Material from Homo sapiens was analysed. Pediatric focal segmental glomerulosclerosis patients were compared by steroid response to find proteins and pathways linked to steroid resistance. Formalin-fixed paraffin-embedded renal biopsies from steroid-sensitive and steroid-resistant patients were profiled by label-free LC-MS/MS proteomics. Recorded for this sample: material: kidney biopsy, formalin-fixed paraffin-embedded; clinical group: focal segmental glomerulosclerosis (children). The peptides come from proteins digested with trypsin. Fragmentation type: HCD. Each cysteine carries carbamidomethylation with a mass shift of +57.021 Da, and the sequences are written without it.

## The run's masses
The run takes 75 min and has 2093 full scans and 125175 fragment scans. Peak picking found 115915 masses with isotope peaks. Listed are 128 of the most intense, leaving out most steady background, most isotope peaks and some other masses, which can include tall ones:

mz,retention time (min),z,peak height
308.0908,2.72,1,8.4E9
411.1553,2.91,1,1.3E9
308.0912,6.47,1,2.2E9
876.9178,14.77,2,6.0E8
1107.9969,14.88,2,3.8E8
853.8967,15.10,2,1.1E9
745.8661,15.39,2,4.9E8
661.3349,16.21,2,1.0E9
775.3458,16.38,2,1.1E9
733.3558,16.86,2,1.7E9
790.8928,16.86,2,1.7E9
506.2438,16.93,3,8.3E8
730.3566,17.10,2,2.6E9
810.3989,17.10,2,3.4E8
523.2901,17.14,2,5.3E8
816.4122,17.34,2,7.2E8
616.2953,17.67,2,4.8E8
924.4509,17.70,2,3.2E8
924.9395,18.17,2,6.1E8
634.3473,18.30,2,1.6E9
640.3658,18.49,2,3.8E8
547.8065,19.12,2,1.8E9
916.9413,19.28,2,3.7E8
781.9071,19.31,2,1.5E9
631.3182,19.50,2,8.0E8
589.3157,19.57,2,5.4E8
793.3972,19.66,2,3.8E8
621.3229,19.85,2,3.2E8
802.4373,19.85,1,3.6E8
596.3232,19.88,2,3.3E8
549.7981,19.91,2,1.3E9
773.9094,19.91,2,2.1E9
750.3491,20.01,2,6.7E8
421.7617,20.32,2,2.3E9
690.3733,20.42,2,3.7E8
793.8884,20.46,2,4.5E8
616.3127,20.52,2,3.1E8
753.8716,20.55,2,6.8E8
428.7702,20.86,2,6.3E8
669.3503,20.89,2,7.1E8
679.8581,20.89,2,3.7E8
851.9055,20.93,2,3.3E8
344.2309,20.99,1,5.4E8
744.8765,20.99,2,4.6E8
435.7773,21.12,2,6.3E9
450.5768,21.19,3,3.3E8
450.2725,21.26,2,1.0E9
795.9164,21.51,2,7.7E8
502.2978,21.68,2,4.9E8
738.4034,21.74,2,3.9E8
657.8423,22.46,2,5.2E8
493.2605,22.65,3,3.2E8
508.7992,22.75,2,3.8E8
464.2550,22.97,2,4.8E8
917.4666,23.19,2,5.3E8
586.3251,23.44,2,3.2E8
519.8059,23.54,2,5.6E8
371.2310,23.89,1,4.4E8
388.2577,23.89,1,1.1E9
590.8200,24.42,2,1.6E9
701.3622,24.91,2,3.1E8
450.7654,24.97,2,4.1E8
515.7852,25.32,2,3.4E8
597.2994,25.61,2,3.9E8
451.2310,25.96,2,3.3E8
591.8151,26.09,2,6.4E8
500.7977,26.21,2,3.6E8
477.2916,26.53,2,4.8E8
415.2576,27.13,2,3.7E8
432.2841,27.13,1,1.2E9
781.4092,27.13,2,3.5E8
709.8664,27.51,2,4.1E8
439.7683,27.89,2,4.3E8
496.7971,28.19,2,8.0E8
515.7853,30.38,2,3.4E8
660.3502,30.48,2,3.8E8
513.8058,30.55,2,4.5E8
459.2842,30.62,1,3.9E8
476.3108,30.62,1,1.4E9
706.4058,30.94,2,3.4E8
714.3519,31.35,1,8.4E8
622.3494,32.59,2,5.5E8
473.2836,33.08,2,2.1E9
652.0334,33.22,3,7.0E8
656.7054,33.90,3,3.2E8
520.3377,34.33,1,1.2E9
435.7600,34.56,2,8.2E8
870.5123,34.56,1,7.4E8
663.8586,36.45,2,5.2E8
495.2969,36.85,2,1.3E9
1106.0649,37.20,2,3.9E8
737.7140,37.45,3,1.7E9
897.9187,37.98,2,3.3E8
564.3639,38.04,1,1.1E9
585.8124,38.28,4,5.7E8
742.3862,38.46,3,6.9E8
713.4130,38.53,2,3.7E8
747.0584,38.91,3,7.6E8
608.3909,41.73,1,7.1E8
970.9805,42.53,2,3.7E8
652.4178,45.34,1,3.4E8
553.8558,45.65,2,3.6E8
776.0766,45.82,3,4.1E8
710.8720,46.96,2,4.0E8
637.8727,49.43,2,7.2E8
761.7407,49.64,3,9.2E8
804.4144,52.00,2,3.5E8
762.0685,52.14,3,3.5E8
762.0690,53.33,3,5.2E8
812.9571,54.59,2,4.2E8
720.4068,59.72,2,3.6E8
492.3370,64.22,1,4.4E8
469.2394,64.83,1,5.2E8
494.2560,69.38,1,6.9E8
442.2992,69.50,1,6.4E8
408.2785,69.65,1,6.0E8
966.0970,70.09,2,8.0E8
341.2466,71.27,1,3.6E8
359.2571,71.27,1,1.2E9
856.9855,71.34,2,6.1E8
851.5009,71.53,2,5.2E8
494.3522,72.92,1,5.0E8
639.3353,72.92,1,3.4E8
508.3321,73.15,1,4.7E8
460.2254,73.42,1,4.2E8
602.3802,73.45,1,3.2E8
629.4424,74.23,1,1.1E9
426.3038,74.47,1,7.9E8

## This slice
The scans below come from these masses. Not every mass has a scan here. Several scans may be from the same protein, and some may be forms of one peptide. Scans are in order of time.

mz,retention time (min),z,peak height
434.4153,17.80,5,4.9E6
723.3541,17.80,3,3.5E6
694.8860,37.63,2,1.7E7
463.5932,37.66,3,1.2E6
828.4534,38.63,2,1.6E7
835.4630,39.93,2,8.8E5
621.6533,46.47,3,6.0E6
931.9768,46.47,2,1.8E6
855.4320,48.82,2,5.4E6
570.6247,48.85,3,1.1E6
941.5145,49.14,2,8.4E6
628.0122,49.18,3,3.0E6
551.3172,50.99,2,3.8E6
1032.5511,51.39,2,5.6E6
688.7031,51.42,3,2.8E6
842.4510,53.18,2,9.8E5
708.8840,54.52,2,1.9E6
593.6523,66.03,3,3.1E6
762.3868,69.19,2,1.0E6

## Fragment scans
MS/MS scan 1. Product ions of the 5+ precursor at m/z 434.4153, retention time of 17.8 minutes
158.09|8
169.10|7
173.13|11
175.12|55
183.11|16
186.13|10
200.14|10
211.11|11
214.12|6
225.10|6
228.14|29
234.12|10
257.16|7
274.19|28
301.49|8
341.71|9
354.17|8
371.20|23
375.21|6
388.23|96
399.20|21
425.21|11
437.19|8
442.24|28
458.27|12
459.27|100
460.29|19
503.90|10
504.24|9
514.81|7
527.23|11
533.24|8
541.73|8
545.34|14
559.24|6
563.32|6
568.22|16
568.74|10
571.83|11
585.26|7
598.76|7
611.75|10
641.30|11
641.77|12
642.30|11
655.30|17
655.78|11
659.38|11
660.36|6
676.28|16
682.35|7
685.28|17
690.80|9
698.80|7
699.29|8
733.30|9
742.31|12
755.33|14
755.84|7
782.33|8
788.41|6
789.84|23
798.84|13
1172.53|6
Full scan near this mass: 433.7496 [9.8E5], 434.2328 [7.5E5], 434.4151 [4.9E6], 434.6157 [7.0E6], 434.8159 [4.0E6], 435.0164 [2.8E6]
Interpreted peaks:
158.09 y1-NH3
175.12 y1
186.13 internal NV-CO
200.14 a2
211.11 b2-NH3
214.12 internal NV
225.10 internal SH
228.14 b2
257.16 y2-NH3
274.19 y2
371.20 y3-NH3
375.21 b3
388.23 y3
437.19 b11+++
442.24 y4-NH3
459.27 y4
503.90 b13+++
655.30 b11++
659.38 y6
690.80 b12++
755.33 b13++
789.84 b14-H2O++
798.84 b14++
1172.53 b10
Proposed sequence: LNFSHGSHEYHAESIANVR - very high, 99%

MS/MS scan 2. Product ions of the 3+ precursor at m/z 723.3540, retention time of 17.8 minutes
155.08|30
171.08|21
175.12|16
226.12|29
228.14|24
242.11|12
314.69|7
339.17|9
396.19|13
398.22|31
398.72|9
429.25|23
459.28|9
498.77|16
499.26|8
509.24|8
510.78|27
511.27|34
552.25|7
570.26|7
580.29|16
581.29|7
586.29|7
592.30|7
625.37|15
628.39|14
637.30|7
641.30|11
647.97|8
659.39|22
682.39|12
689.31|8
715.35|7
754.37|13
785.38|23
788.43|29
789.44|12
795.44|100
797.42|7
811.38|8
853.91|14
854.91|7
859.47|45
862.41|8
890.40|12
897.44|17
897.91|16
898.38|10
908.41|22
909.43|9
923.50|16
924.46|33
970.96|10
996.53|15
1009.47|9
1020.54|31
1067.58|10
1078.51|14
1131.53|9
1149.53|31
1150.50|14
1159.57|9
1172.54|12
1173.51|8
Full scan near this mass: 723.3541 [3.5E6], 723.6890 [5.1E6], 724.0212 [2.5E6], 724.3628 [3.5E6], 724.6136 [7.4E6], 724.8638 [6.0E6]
The same neutral mass as scan 1, at another charge and at about the same time. The peaks in common include scan 1's b2, b10, y1, y4 and y6.
Interpreted peaks:
175.12 y1
228.14 b2
459.28 y4
498.77 y9++
580.29 y10++
581.29 b5-H2O
659.39 y6
785.38 y14++
788.43 y7
853.91 y15++
859.47 y8
862.41 b8-H2O
970.96 y17++
996.53 y9
1009.47 b9
1159.57 y10
1172.54 b10
Proposed sequence: LNFSHGSHEYHAESIANVR - very high, 99%

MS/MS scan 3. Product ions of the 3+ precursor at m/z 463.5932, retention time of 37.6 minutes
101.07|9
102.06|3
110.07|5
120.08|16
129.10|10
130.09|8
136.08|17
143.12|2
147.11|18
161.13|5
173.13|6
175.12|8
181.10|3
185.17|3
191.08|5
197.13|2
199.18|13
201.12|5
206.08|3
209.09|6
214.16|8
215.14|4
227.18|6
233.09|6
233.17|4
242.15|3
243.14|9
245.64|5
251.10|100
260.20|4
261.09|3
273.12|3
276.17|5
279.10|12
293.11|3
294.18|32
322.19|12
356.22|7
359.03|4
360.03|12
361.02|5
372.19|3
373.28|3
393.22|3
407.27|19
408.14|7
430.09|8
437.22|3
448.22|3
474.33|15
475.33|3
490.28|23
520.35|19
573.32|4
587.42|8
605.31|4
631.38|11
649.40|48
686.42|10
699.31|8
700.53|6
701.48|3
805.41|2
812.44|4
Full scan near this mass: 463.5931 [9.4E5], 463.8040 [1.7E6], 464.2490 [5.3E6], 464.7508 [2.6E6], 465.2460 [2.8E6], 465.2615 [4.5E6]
Interpreted peaks:
101.07 imm Q
120.08 imm F
175.12 y1
245.64 y4++
273.12 b3
322.19 y2
372.19 b4
393.22 y3
490.28 y4
605.31 y5
Proposed sequence: GSQVLVTVDPAFR - high, 90%

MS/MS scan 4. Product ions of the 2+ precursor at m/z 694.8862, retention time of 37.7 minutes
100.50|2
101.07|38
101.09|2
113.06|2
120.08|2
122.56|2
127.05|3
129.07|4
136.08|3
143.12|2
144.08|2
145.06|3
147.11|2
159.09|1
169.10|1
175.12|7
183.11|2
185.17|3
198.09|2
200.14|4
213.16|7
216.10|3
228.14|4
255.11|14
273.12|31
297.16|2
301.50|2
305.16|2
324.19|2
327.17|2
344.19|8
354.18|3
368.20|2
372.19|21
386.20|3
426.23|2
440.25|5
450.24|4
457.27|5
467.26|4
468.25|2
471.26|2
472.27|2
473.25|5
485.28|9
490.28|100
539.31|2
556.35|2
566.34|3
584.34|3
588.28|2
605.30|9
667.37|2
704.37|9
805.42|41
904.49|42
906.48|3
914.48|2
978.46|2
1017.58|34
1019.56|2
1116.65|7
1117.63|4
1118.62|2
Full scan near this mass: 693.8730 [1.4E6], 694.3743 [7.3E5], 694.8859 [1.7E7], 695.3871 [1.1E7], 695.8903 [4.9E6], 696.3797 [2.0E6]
The same neutral mass as scan 3, in a different charge state and at about the same time. Recurring here: scan 3's b3, b4, y1, y4 and y5.
Interpreted peaks:
101.07 imm Q
120.08 imm F
127.05 b2-H2O
145.06 b2
169.10 internal PA
175.12 y1
185.17 internal VL-CO
198.09 internal SQ-H2O
200.14 internal QV-CO
213.16 internal VL
216.10 internal SQ
228.14 internal QV
255.11 b3-H2O
273.12 b3
305.16 y2-NH3
344.19 a4
354.18 b4-H2O
372.19 b4
467.26 b5-H2O
468.25 b5-NH3
472.27 y4-H2O
485.28 b5
490.28 y4
556.35 a6
566.34 b6-H2O
584.34 b6
588.28 y5-NH3
605.30 y5
667.37 b7-H2O
704.37 y6
805.42 y7
904.49 y8
1017.58 y9
1116.65 y10
Proposed sequence: GSQVLVTVDPAFR - very high, 99%

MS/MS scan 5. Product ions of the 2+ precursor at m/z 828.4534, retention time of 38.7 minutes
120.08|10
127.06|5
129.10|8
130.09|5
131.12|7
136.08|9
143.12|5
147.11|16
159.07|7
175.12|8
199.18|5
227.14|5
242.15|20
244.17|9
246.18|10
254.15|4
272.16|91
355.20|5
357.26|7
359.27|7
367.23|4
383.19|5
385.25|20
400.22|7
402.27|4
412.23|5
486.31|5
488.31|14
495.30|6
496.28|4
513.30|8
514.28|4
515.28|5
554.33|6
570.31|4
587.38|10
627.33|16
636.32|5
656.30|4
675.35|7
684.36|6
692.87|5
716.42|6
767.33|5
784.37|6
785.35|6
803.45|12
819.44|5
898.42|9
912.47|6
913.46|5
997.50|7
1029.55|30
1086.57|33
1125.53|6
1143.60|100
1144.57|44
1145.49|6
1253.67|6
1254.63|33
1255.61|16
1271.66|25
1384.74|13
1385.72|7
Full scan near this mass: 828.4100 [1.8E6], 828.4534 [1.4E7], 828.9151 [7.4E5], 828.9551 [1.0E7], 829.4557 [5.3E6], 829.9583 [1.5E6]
Interpreted peaks:
129.10 y1-H2O
130.09 y1-NH3
147.11 y1
242.15 internal LQ
244.17 a3
246.18 y2
254.15 b3-H2O
272.16 b3
359.27 y3
367.23 b4-H2O
385.25 b4
488.31 y4
495.30 b5-H2O
496.28 b5-NH3
513.30 b5
515.28 y9++
587.38 y5
627.33 y12-H2O++
684.36 y13-NH3++
692.87 y13++
716.42 y6
803.45 y7
819.44 prec-H2O++
1029.55 y9
1086.57 y10
1143.60 y11
1254.63 y12-NH3
1271.66 y12
1384.74 y13
Proposed sequence: TGILQGGPESEVELVK - very high, 99%

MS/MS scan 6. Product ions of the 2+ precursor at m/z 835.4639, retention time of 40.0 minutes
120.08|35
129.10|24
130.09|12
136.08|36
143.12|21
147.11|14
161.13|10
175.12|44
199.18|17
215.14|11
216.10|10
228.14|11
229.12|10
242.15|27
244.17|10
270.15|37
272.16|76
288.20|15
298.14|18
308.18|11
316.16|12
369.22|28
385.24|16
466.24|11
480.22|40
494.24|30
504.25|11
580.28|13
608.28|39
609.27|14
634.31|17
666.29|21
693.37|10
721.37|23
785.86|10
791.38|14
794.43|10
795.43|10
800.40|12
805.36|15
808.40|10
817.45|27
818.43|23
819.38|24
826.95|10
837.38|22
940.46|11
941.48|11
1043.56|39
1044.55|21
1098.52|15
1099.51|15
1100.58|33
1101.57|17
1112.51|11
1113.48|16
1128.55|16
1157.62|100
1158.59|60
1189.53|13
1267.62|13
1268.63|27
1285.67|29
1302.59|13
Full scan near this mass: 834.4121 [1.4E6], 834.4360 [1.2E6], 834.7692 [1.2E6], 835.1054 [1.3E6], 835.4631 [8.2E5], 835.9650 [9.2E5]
Interpreted peaks:
129.10 y1-H2O
130.09 y1-NH3
147.11 y1
244.17 a3
272.16 b3
385.24 b4
826.95 prec-NH3++
1043.56 y9
1100.58 y10
1157.62 y11
1268.63 y12-NH3
1285.67 y12
Proposed sequence: TGILQGGPESEVE[+14.0157]LVK - low, 40% or TGILQGGPESE[+14.0157]VELVK - low, 40% or TGILQGGPE[+14.0157]SEVELVK - very low, 5%
Localization is not certain.

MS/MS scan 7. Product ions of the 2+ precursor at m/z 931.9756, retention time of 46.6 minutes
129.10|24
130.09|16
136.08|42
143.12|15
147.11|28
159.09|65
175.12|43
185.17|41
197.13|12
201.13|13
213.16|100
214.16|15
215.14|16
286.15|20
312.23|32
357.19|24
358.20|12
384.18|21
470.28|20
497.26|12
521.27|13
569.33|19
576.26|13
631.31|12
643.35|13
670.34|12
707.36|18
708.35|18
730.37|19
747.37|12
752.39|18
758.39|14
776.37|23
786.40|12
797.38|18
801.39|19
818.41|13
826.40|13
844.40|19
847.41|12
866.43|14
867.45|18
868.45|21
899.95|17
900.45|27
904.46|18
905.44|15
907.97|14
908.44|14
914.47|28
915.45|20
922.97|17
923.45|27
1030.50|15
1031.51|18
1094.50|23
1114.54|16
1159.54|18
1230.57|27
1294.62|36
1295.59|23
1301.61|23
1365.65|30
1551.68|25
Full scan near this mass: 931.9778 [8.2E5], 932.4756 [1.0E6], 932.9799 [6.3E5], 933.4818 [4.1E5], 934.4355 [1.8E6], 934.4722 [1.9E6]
Interpreted peaks:
129.10 y1-H2O
130.09 y1-NH3
136.08 imm Y
147.11 y1
159.09 imm W
185.17 a2
213.16 b2
312.23 b3
470.28 internal LVWA
521.27 y4
707.36 y5
776.37 y12++
844.40 y6
867.45 y7-CH4SO
914.47 b8-H2O
922.97 prec-H2O++
923.45 prec-NH3++
1094.50 y8
1294.62 y10
1365.65 y11
1551.68 y12
Proposed sequence: VLVWAAEYSHWM[+15.9949]NIK - very high, 99%

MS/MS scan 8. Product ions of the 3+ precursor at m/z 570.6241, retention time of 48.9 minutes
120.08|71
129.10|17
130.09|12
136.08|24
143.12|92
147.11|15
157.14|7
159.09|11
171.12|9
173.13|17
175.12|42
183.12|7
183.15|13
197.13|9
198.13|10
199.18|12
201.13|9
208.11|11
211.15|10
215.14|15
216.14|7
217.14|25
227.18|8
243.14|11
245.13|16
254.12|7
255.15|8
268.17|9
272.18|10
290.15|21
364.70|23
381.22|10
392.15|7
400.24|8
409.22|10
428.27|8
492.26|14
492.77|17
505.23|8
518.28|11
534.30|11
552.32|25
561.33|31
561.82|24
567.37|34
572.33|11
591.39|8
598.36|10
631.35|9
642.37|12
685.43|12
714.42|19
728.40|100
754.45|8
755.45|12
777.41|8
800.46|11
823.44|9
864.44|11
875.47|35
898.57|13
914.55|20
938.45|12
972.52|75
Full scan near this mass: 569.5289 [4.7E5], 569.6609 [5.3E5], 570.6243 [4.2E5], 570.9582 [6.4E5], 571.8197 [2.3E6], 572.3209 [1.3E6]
Interpreted peaks:
120.08 imm F
175.12 y1
392.15 b3
492.26 y4
505.23 b4
777.41 y7
864.44 y8
Proposed sequence: FDEILEVSDGIM[+15.9949]VAR - high, 90%

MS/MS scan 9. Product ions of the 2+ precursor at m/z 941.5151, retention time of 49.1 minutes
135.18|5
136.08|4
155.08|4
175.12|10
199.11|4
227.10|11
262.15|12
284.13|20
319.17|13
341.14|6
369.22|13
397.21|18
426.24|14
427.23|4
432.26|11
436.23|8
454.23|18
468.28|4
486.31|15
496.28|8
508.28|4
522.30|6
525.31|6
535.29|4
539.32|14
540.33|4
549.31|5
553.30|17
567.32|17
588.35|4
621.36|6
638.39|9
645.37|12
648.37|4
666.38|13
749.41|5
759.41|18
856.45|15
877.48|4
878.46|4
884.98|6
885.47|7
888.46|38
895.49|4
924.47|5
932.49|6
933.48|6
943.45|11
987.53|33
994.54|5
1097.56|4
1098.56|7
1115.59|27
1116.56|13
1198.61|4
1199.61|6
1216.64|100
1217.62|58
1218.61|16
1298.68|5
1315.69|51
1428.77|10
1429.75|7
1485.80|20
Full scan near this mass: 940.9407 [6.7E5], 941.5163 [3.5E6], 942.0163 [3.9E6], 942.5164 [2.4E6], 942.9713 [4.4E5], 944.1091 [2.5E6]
Interpreted peaks:
155.08 internal GP
175.12 y1
199.11 internal PE-CO
227.10 internal PE
262.15 y2
284.13 internal GPE
319.17 y3
369.22 a4
397.21 b4
426.24 a5
432.26 y4
436.23 b5-H2O
454.23 b5
496.28 internal PEGLV
539.32 a6
549.31 b6-H2O
567.32 b6
588.35 y6
638.39 a7
645.37 y7
648.37 b7-H2O
666.38 b7
759.41 y8
856.45 y17++
877.48 b9-H2O
878.46 b9-NH3
888.46 y9
895.49 b9
987.53 y10
1098.56 y11-NH3
1115.59 y11
1199.61 y12-NH3
1216.64 y12
1298.68 y13-NH3
1315.69 y13
1485.80 y15
Proposed sequence: IGPEGLVTQVENGGVLGSR - very high, 99%

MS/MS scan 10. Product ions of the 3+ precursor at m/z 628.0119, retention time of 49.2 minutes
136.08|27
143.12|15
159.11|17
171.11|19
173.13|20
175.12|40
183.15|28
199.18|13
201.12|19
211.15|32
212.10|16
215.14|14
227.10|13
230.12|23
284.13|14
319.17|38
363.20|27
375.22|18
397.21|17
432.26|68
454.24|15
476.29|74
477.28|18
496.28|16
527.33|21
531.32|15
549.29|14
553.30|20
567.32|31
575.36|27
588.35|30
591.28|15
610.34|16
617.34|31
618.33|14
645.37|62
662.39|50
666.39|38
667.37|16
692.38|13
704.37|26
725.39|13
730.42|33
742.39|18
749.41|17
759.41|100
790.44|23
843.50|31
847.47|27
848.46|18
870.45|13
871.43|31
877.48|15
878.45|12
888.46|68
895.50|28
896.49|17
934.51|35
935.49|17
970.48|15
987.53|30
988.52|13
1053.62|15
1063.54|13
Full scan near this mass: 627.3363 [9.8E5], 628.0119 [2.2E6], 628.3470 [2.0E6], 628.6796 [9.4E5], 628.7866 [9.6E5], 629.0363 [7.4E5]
Same neutral mass as scan 9, in a different charge state and at about the same time. Recurring here: that scan's y1, y3, y4, y6, y7, y8, y9 and y10.
Interpreted peaks:
143.12 a2
171.11 b2
173.13 internal VT-CO
175.12 y1
201.12 internal VT
212.10 internal TQ-H2O
230.12 internal TQ
284.13 internal GPE
319.17 y3
397.21 b4
432.26 y4
454.24 b5
496.28 internal PEGLV
531.32 y5
549.29 b6-H2O
567.32 b6
588.35 y6
645.37 y7
666.39 b7
742.39 y8-NH3
749.41 b8-H2O
759.41 y8
847.47 y17-H2O++
870.45 y9-H2O
871.43 y9-NH3
877.48 b9-H2O
878.45 b9-NH3
888.46 y9
895.50 b9
970.48 y10-NH3
987.53 y10
Proposed sequence: IGPEGLVTQVENGGVLGSR - very high, 99%

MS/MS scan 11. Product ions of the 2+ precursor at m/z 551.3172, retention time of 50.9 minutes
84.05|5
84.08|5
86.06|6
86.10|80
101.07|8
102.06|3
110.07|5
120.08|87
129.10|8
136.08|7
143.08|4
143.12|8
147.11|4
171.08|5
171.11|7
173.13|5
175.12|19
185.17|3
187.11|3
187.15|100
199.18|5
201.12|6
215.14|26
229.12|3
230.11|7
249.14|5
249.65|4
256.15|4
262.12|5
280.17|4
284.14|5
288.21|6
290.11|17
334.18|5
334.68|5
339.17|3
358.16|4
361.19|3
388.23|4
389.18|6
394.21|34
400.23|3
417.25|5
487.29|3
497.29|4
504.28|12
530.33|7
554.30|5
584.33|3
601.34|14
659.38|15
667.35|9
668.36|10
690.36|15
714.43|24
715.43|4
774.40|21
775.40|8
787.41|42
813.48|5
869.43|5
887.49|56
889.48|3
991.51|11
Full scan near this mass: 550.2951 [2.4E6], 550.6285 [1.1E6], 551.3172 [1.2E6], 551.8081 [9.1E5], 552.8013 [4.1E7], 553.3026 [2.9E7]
Interpreted peaks:
84.05 imm E-H2O
86.10 imm L/I
102.06 imm E
175.12 y1
187.15 a2
201.12 internal LD-CO
215.14 b2
229.12 internal LD
358.16 internal LDE
417.25 y3
530.33 y4
659.38 y5
774.40 y6
887.49 y7
Proposed sequence: TILDELIQ[+0.9840]R - very high, 98%

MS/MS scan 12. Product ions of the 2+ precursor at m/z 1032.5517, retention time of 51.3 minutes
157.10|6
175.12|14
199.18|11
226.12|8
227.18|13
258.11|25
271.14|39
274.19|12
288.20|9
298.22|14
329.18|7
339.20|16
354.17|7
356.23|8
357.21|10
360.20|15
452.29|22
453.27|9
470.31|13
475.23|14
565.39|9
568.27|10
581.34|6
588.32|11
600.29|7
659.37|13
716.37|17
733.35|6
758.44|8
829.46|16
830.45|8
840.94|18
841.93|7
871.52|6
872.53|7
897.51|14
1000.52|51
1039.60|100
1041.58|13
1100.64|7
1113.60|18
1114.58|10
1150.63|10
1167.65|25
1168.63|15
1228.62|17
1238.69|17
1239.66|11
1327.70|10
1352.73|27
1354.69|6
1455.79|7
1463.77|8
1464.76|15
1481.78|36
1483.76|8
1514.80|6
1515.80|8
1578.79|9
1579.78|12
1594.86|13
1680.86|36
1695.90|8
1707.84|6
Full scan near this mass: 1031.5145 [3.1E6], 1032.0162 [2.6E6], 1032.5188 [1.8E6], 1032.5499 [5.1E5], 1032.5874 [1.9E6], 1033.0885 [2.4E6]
Interpreted peaks:
157.10 b2
175.12 y1
226.12 internal PGA
271.14 b3
274.19 y2
339.20 internal LPGA
568.27 internal PGAQVD
733.35 y6
840.94 y16++
1000.52 y9
1113.60 y10
1228.62 y11
1327.70 y12
1680.86 y16
Proposed sequence: GVNLPGAQVDLPGLSEQDVR - very high, 99%
Another precursor seems to contribute: IIAATIENAQPILQIDNAR (2+, m/z 1032.59): b2 227.18, b3 298.22, y3 360.20, y4 475.23, y5 588.32, y6 716.37, y7 829.46, b9 897.51, y9 1039.60, y10 1167.65, y11 1238.69, y12 1352.73, y13 1481.78, y14 1594.86

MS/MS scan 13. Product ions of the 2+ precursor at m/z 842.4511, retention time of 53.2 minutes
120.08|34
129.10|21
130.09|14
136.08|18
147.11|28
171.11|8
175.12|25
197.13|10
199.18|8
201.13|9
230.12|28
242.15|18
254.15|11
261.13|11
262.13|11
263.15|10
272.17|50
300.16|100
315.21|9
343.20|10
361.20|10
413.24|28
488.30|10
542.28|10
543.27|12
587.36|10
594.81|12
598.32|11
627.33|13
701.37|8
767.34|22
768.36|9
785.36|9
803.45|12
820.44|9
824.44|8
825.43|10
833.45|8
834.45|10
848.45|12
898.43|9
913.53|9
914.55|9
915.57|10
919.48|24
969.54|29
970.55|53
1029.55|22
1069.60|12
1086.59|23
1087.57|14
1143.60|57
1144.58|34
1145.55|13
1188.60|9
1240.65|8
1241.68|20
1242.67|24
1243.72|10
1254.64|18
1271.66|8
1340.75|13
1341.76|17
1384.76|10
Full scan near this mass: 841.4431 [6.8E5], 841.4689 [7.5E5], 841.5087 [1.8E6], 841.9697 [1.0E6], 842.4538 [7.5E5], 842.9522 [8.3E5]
Against scan 5, the neutral mass is about 28.00 Da heavier. The peaks in common include scan 5's y1, y4, y7, y9, y10, y11, y12 and y13. Shifted by that mass: scan 5's b3 to 300.16, b4 to 413.24.
Interpreted peaks:
129.10 y1-H2O
130.09 y1-NH3
147.11 y1
272.17 a3
300.16 b3
413.24 b4
488.30 y4
598.32 b6
627.33 y12-H2O++
803.45 y7
833.45 prec-H2O++
1029.55 y9
1086.59 y10
1143.60 y11
1254.64 y12-NH3
1271.66 y12
1384.76 y13
Proposed sequence: [+27.9949]-TGILQGGPESEVELVK - high, 85%

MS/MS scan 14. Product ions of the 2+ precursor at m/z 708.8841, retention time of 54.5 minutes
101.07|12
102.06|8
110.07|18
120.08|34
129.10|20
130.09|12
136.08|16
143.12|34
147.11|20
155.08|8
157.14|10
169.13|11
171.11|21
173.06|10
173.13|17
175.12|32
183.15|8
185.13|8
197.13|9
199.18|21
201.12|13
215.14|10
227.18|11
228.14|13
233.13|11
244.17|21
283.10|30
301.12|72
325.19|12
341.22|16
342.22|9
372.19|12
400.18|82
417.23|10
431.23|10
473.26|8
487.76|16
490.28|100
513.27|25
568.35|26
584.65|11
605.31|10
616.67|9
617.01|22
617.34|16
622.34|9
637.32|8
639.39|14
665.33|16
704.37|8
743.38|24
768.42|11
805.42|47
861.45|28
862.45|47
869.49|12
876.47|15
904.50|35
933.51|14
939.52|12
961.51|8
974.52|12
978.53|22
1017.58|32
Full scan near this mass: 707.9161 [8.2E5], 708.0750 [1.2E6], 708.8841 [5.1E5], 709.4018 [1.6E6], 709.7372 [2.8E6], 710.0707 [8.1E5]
Compared with scan 4, this peptide measures about 28.00 Da heavier. Shared peaks include that scan's y1, y4, y5, y6, y7, y8 and y9. Moved by the same mass: that scan's b2 to 173.06, b3 to 301.12, b4 to 400.18, b5 to 513.27.
Interpreted peaks:
101.07 imm Q
120.08 imm F
173.06 b2
173.13 internal VT-CO
175.12 y1
201.12 internal VT
228.14 internal QV
283.10 b3-H2O
301.12 b3
341.22 internal QVL
372.19 a4
400.18 b4
473.26 y4-NH3
490.28 y4
513.27 b5
605.31 y5
704.37 y6
805.42 y7
904.50 y8
1017.58 y9
Proposed sequence: [+27.9949]-GSQVLVTVDPAFR - high, 90%

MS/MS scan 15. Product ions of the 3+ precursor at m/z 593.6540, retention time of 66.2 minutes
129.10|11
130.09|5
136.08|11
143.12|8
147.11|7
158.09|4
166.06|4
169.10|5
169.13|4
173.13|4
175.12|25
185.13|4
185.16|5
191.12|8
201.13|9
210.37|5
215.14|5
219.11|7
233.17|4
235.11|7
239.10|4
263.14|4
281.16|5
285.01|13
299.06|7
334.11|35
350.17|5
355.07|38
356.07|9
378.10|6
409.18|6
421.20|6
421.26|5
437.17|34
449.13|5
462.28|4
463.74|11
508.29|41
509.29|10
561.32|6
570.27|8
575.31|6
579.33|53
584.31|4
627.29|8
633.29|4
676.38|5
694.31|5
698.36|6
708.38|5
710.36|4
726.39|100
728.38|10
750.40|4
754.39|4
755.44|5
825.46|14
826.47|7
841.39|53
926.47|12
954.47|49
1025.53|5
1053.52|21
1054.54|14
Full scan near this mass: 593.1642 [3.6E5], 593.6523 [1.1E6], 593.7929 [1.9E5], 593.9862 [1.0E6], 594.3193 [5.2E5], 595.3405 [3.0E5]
Interpreted peaks:
158.09 y1-NH3
175.12 y1
191.12 internal FA-CO
219.11 internal FA
235.11 internal SF
409.18 internal HGVD
421.20 b8++
421.26 y3
508.29 y4
561.32 y5-H2O
570.27 b5
579.33 y5
627.29 b6
708.38 y6-H2O
726.39 y6
825.46 y7
841.39 b8
954.47 b9
1053.52 b10
Proposed sequence: FGVEHGVDIVFASFVR - very high, 99%

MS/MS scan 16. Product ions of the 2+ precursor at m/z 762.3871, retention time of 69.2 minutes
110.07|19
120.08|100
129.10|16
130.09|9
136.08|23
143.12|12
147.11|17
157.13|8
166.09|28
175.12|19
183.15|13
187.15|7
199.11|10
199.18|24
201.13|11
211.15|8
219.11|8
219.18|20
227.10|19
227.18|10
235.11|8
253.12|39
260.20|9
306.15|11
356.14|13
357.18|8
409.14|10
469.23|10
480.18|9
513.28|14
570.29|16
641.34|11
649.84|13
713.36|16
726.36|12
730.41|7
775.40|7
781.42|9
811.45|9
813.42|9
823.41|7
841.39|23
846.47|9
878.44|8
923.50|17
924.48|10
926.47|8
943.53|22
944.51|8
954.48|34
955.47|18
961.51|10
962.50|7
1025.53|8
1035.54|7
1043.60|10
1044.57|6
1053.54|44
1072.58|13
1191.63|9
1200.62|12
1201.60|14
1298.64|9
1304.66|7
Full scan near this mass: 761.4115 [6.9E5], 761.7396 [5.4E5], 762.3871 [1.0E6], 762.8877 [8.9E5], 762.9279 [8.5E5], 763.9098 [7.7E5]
Compared with scan 15, the neutral mass is about 255.18 Da lighter. Shared peaks include that scan's b8, b9 and b10. Moved by the same mass: that scan's y7 to 570.29 (y5 here).
Interpreted peaks:
110.07 imm H
120.08 imm F
166.09 y1
235.11 y2-H2O
253.12 y2
306.15 y3-H2O
570.29 y5
726.36 b7
841.39 b8
954.48 b9
1035.54 b10-H2O
1053.54 b10
1200.62 b11
Proposed sequence: FGVEHGVDIVFASF - very high, 99%

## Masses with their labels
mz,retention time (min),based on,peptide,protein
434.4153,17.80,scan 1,LNFSHGSHEYHAESIANVR,PKLR
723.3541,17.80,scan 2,LNFSHGSHEYHAESIANVR,PKLR
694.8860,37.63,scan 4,GSQVLVTVDPAFR,PKLR
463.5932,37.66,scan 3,GSQVLVTVDPAFR,PKLR
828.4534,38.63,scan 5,TGILQGGPESEVELVK,PKLR
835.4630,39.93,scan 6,TGILQGGPESEVE[+14.0157]LVK (site uncertain),PKLR
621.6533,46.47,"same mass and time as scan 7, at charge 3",VLVWAAEYSHWM[+15.9949]NIK,UGT2B7
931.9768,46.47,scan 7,VLVWAAEYSHWM[+15.9949]NIK,UGT2B7
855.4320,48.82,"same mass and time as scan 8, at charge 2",FDEILEVSDGIM[+15.9949]VAR,PKLR
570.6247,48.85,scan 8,FDEILEVSDGIM[+15.9949]VAR,PKLR
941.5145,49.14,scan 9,IGPEGLVTQVENGGVLGSR,PKLR
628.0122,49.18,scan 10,IGPEGLVTQVENGGVLGSR,PKLR
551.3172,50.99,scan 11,TILDELIQ[+0.9840]R,UGT2B7
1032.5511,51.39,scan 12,GVNLPGAQVDLPGLSEQDVR,PKLR
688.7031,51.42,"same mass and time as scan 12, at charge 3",GVNLPGAQVDLPGLSEQDVR,PKLR
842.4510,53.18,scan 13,[+27.9949]-TGILQGGPESEVELVK,PKLR
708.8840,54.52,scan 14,[+27.9949]-GSQVLVTVDPAFR,PKLR
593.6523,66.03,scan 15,FGVEHGVDIVFASFVR,PKLR
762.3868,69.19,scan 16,FGVEHGVDIVFASF,PKLR

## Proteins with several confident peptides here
- Scans 1, 2, 3, 4, 5, 6, 8, 9, 10, 12, 13, 14, 15 and 16: 8 peptides of Pyruvate kinase PKLR (PKLR, P30613). These scans cover residues 117-135, 164-192, 231-249, 251-270, 274-289 and 323-337 of its 574 residues.
- Scans 7 and 11: 2 peptides of UDP-glucuronosyltransferase 2B7 (UGT2B7, P16662). These scans cover residues 26-49 of its 529 residues.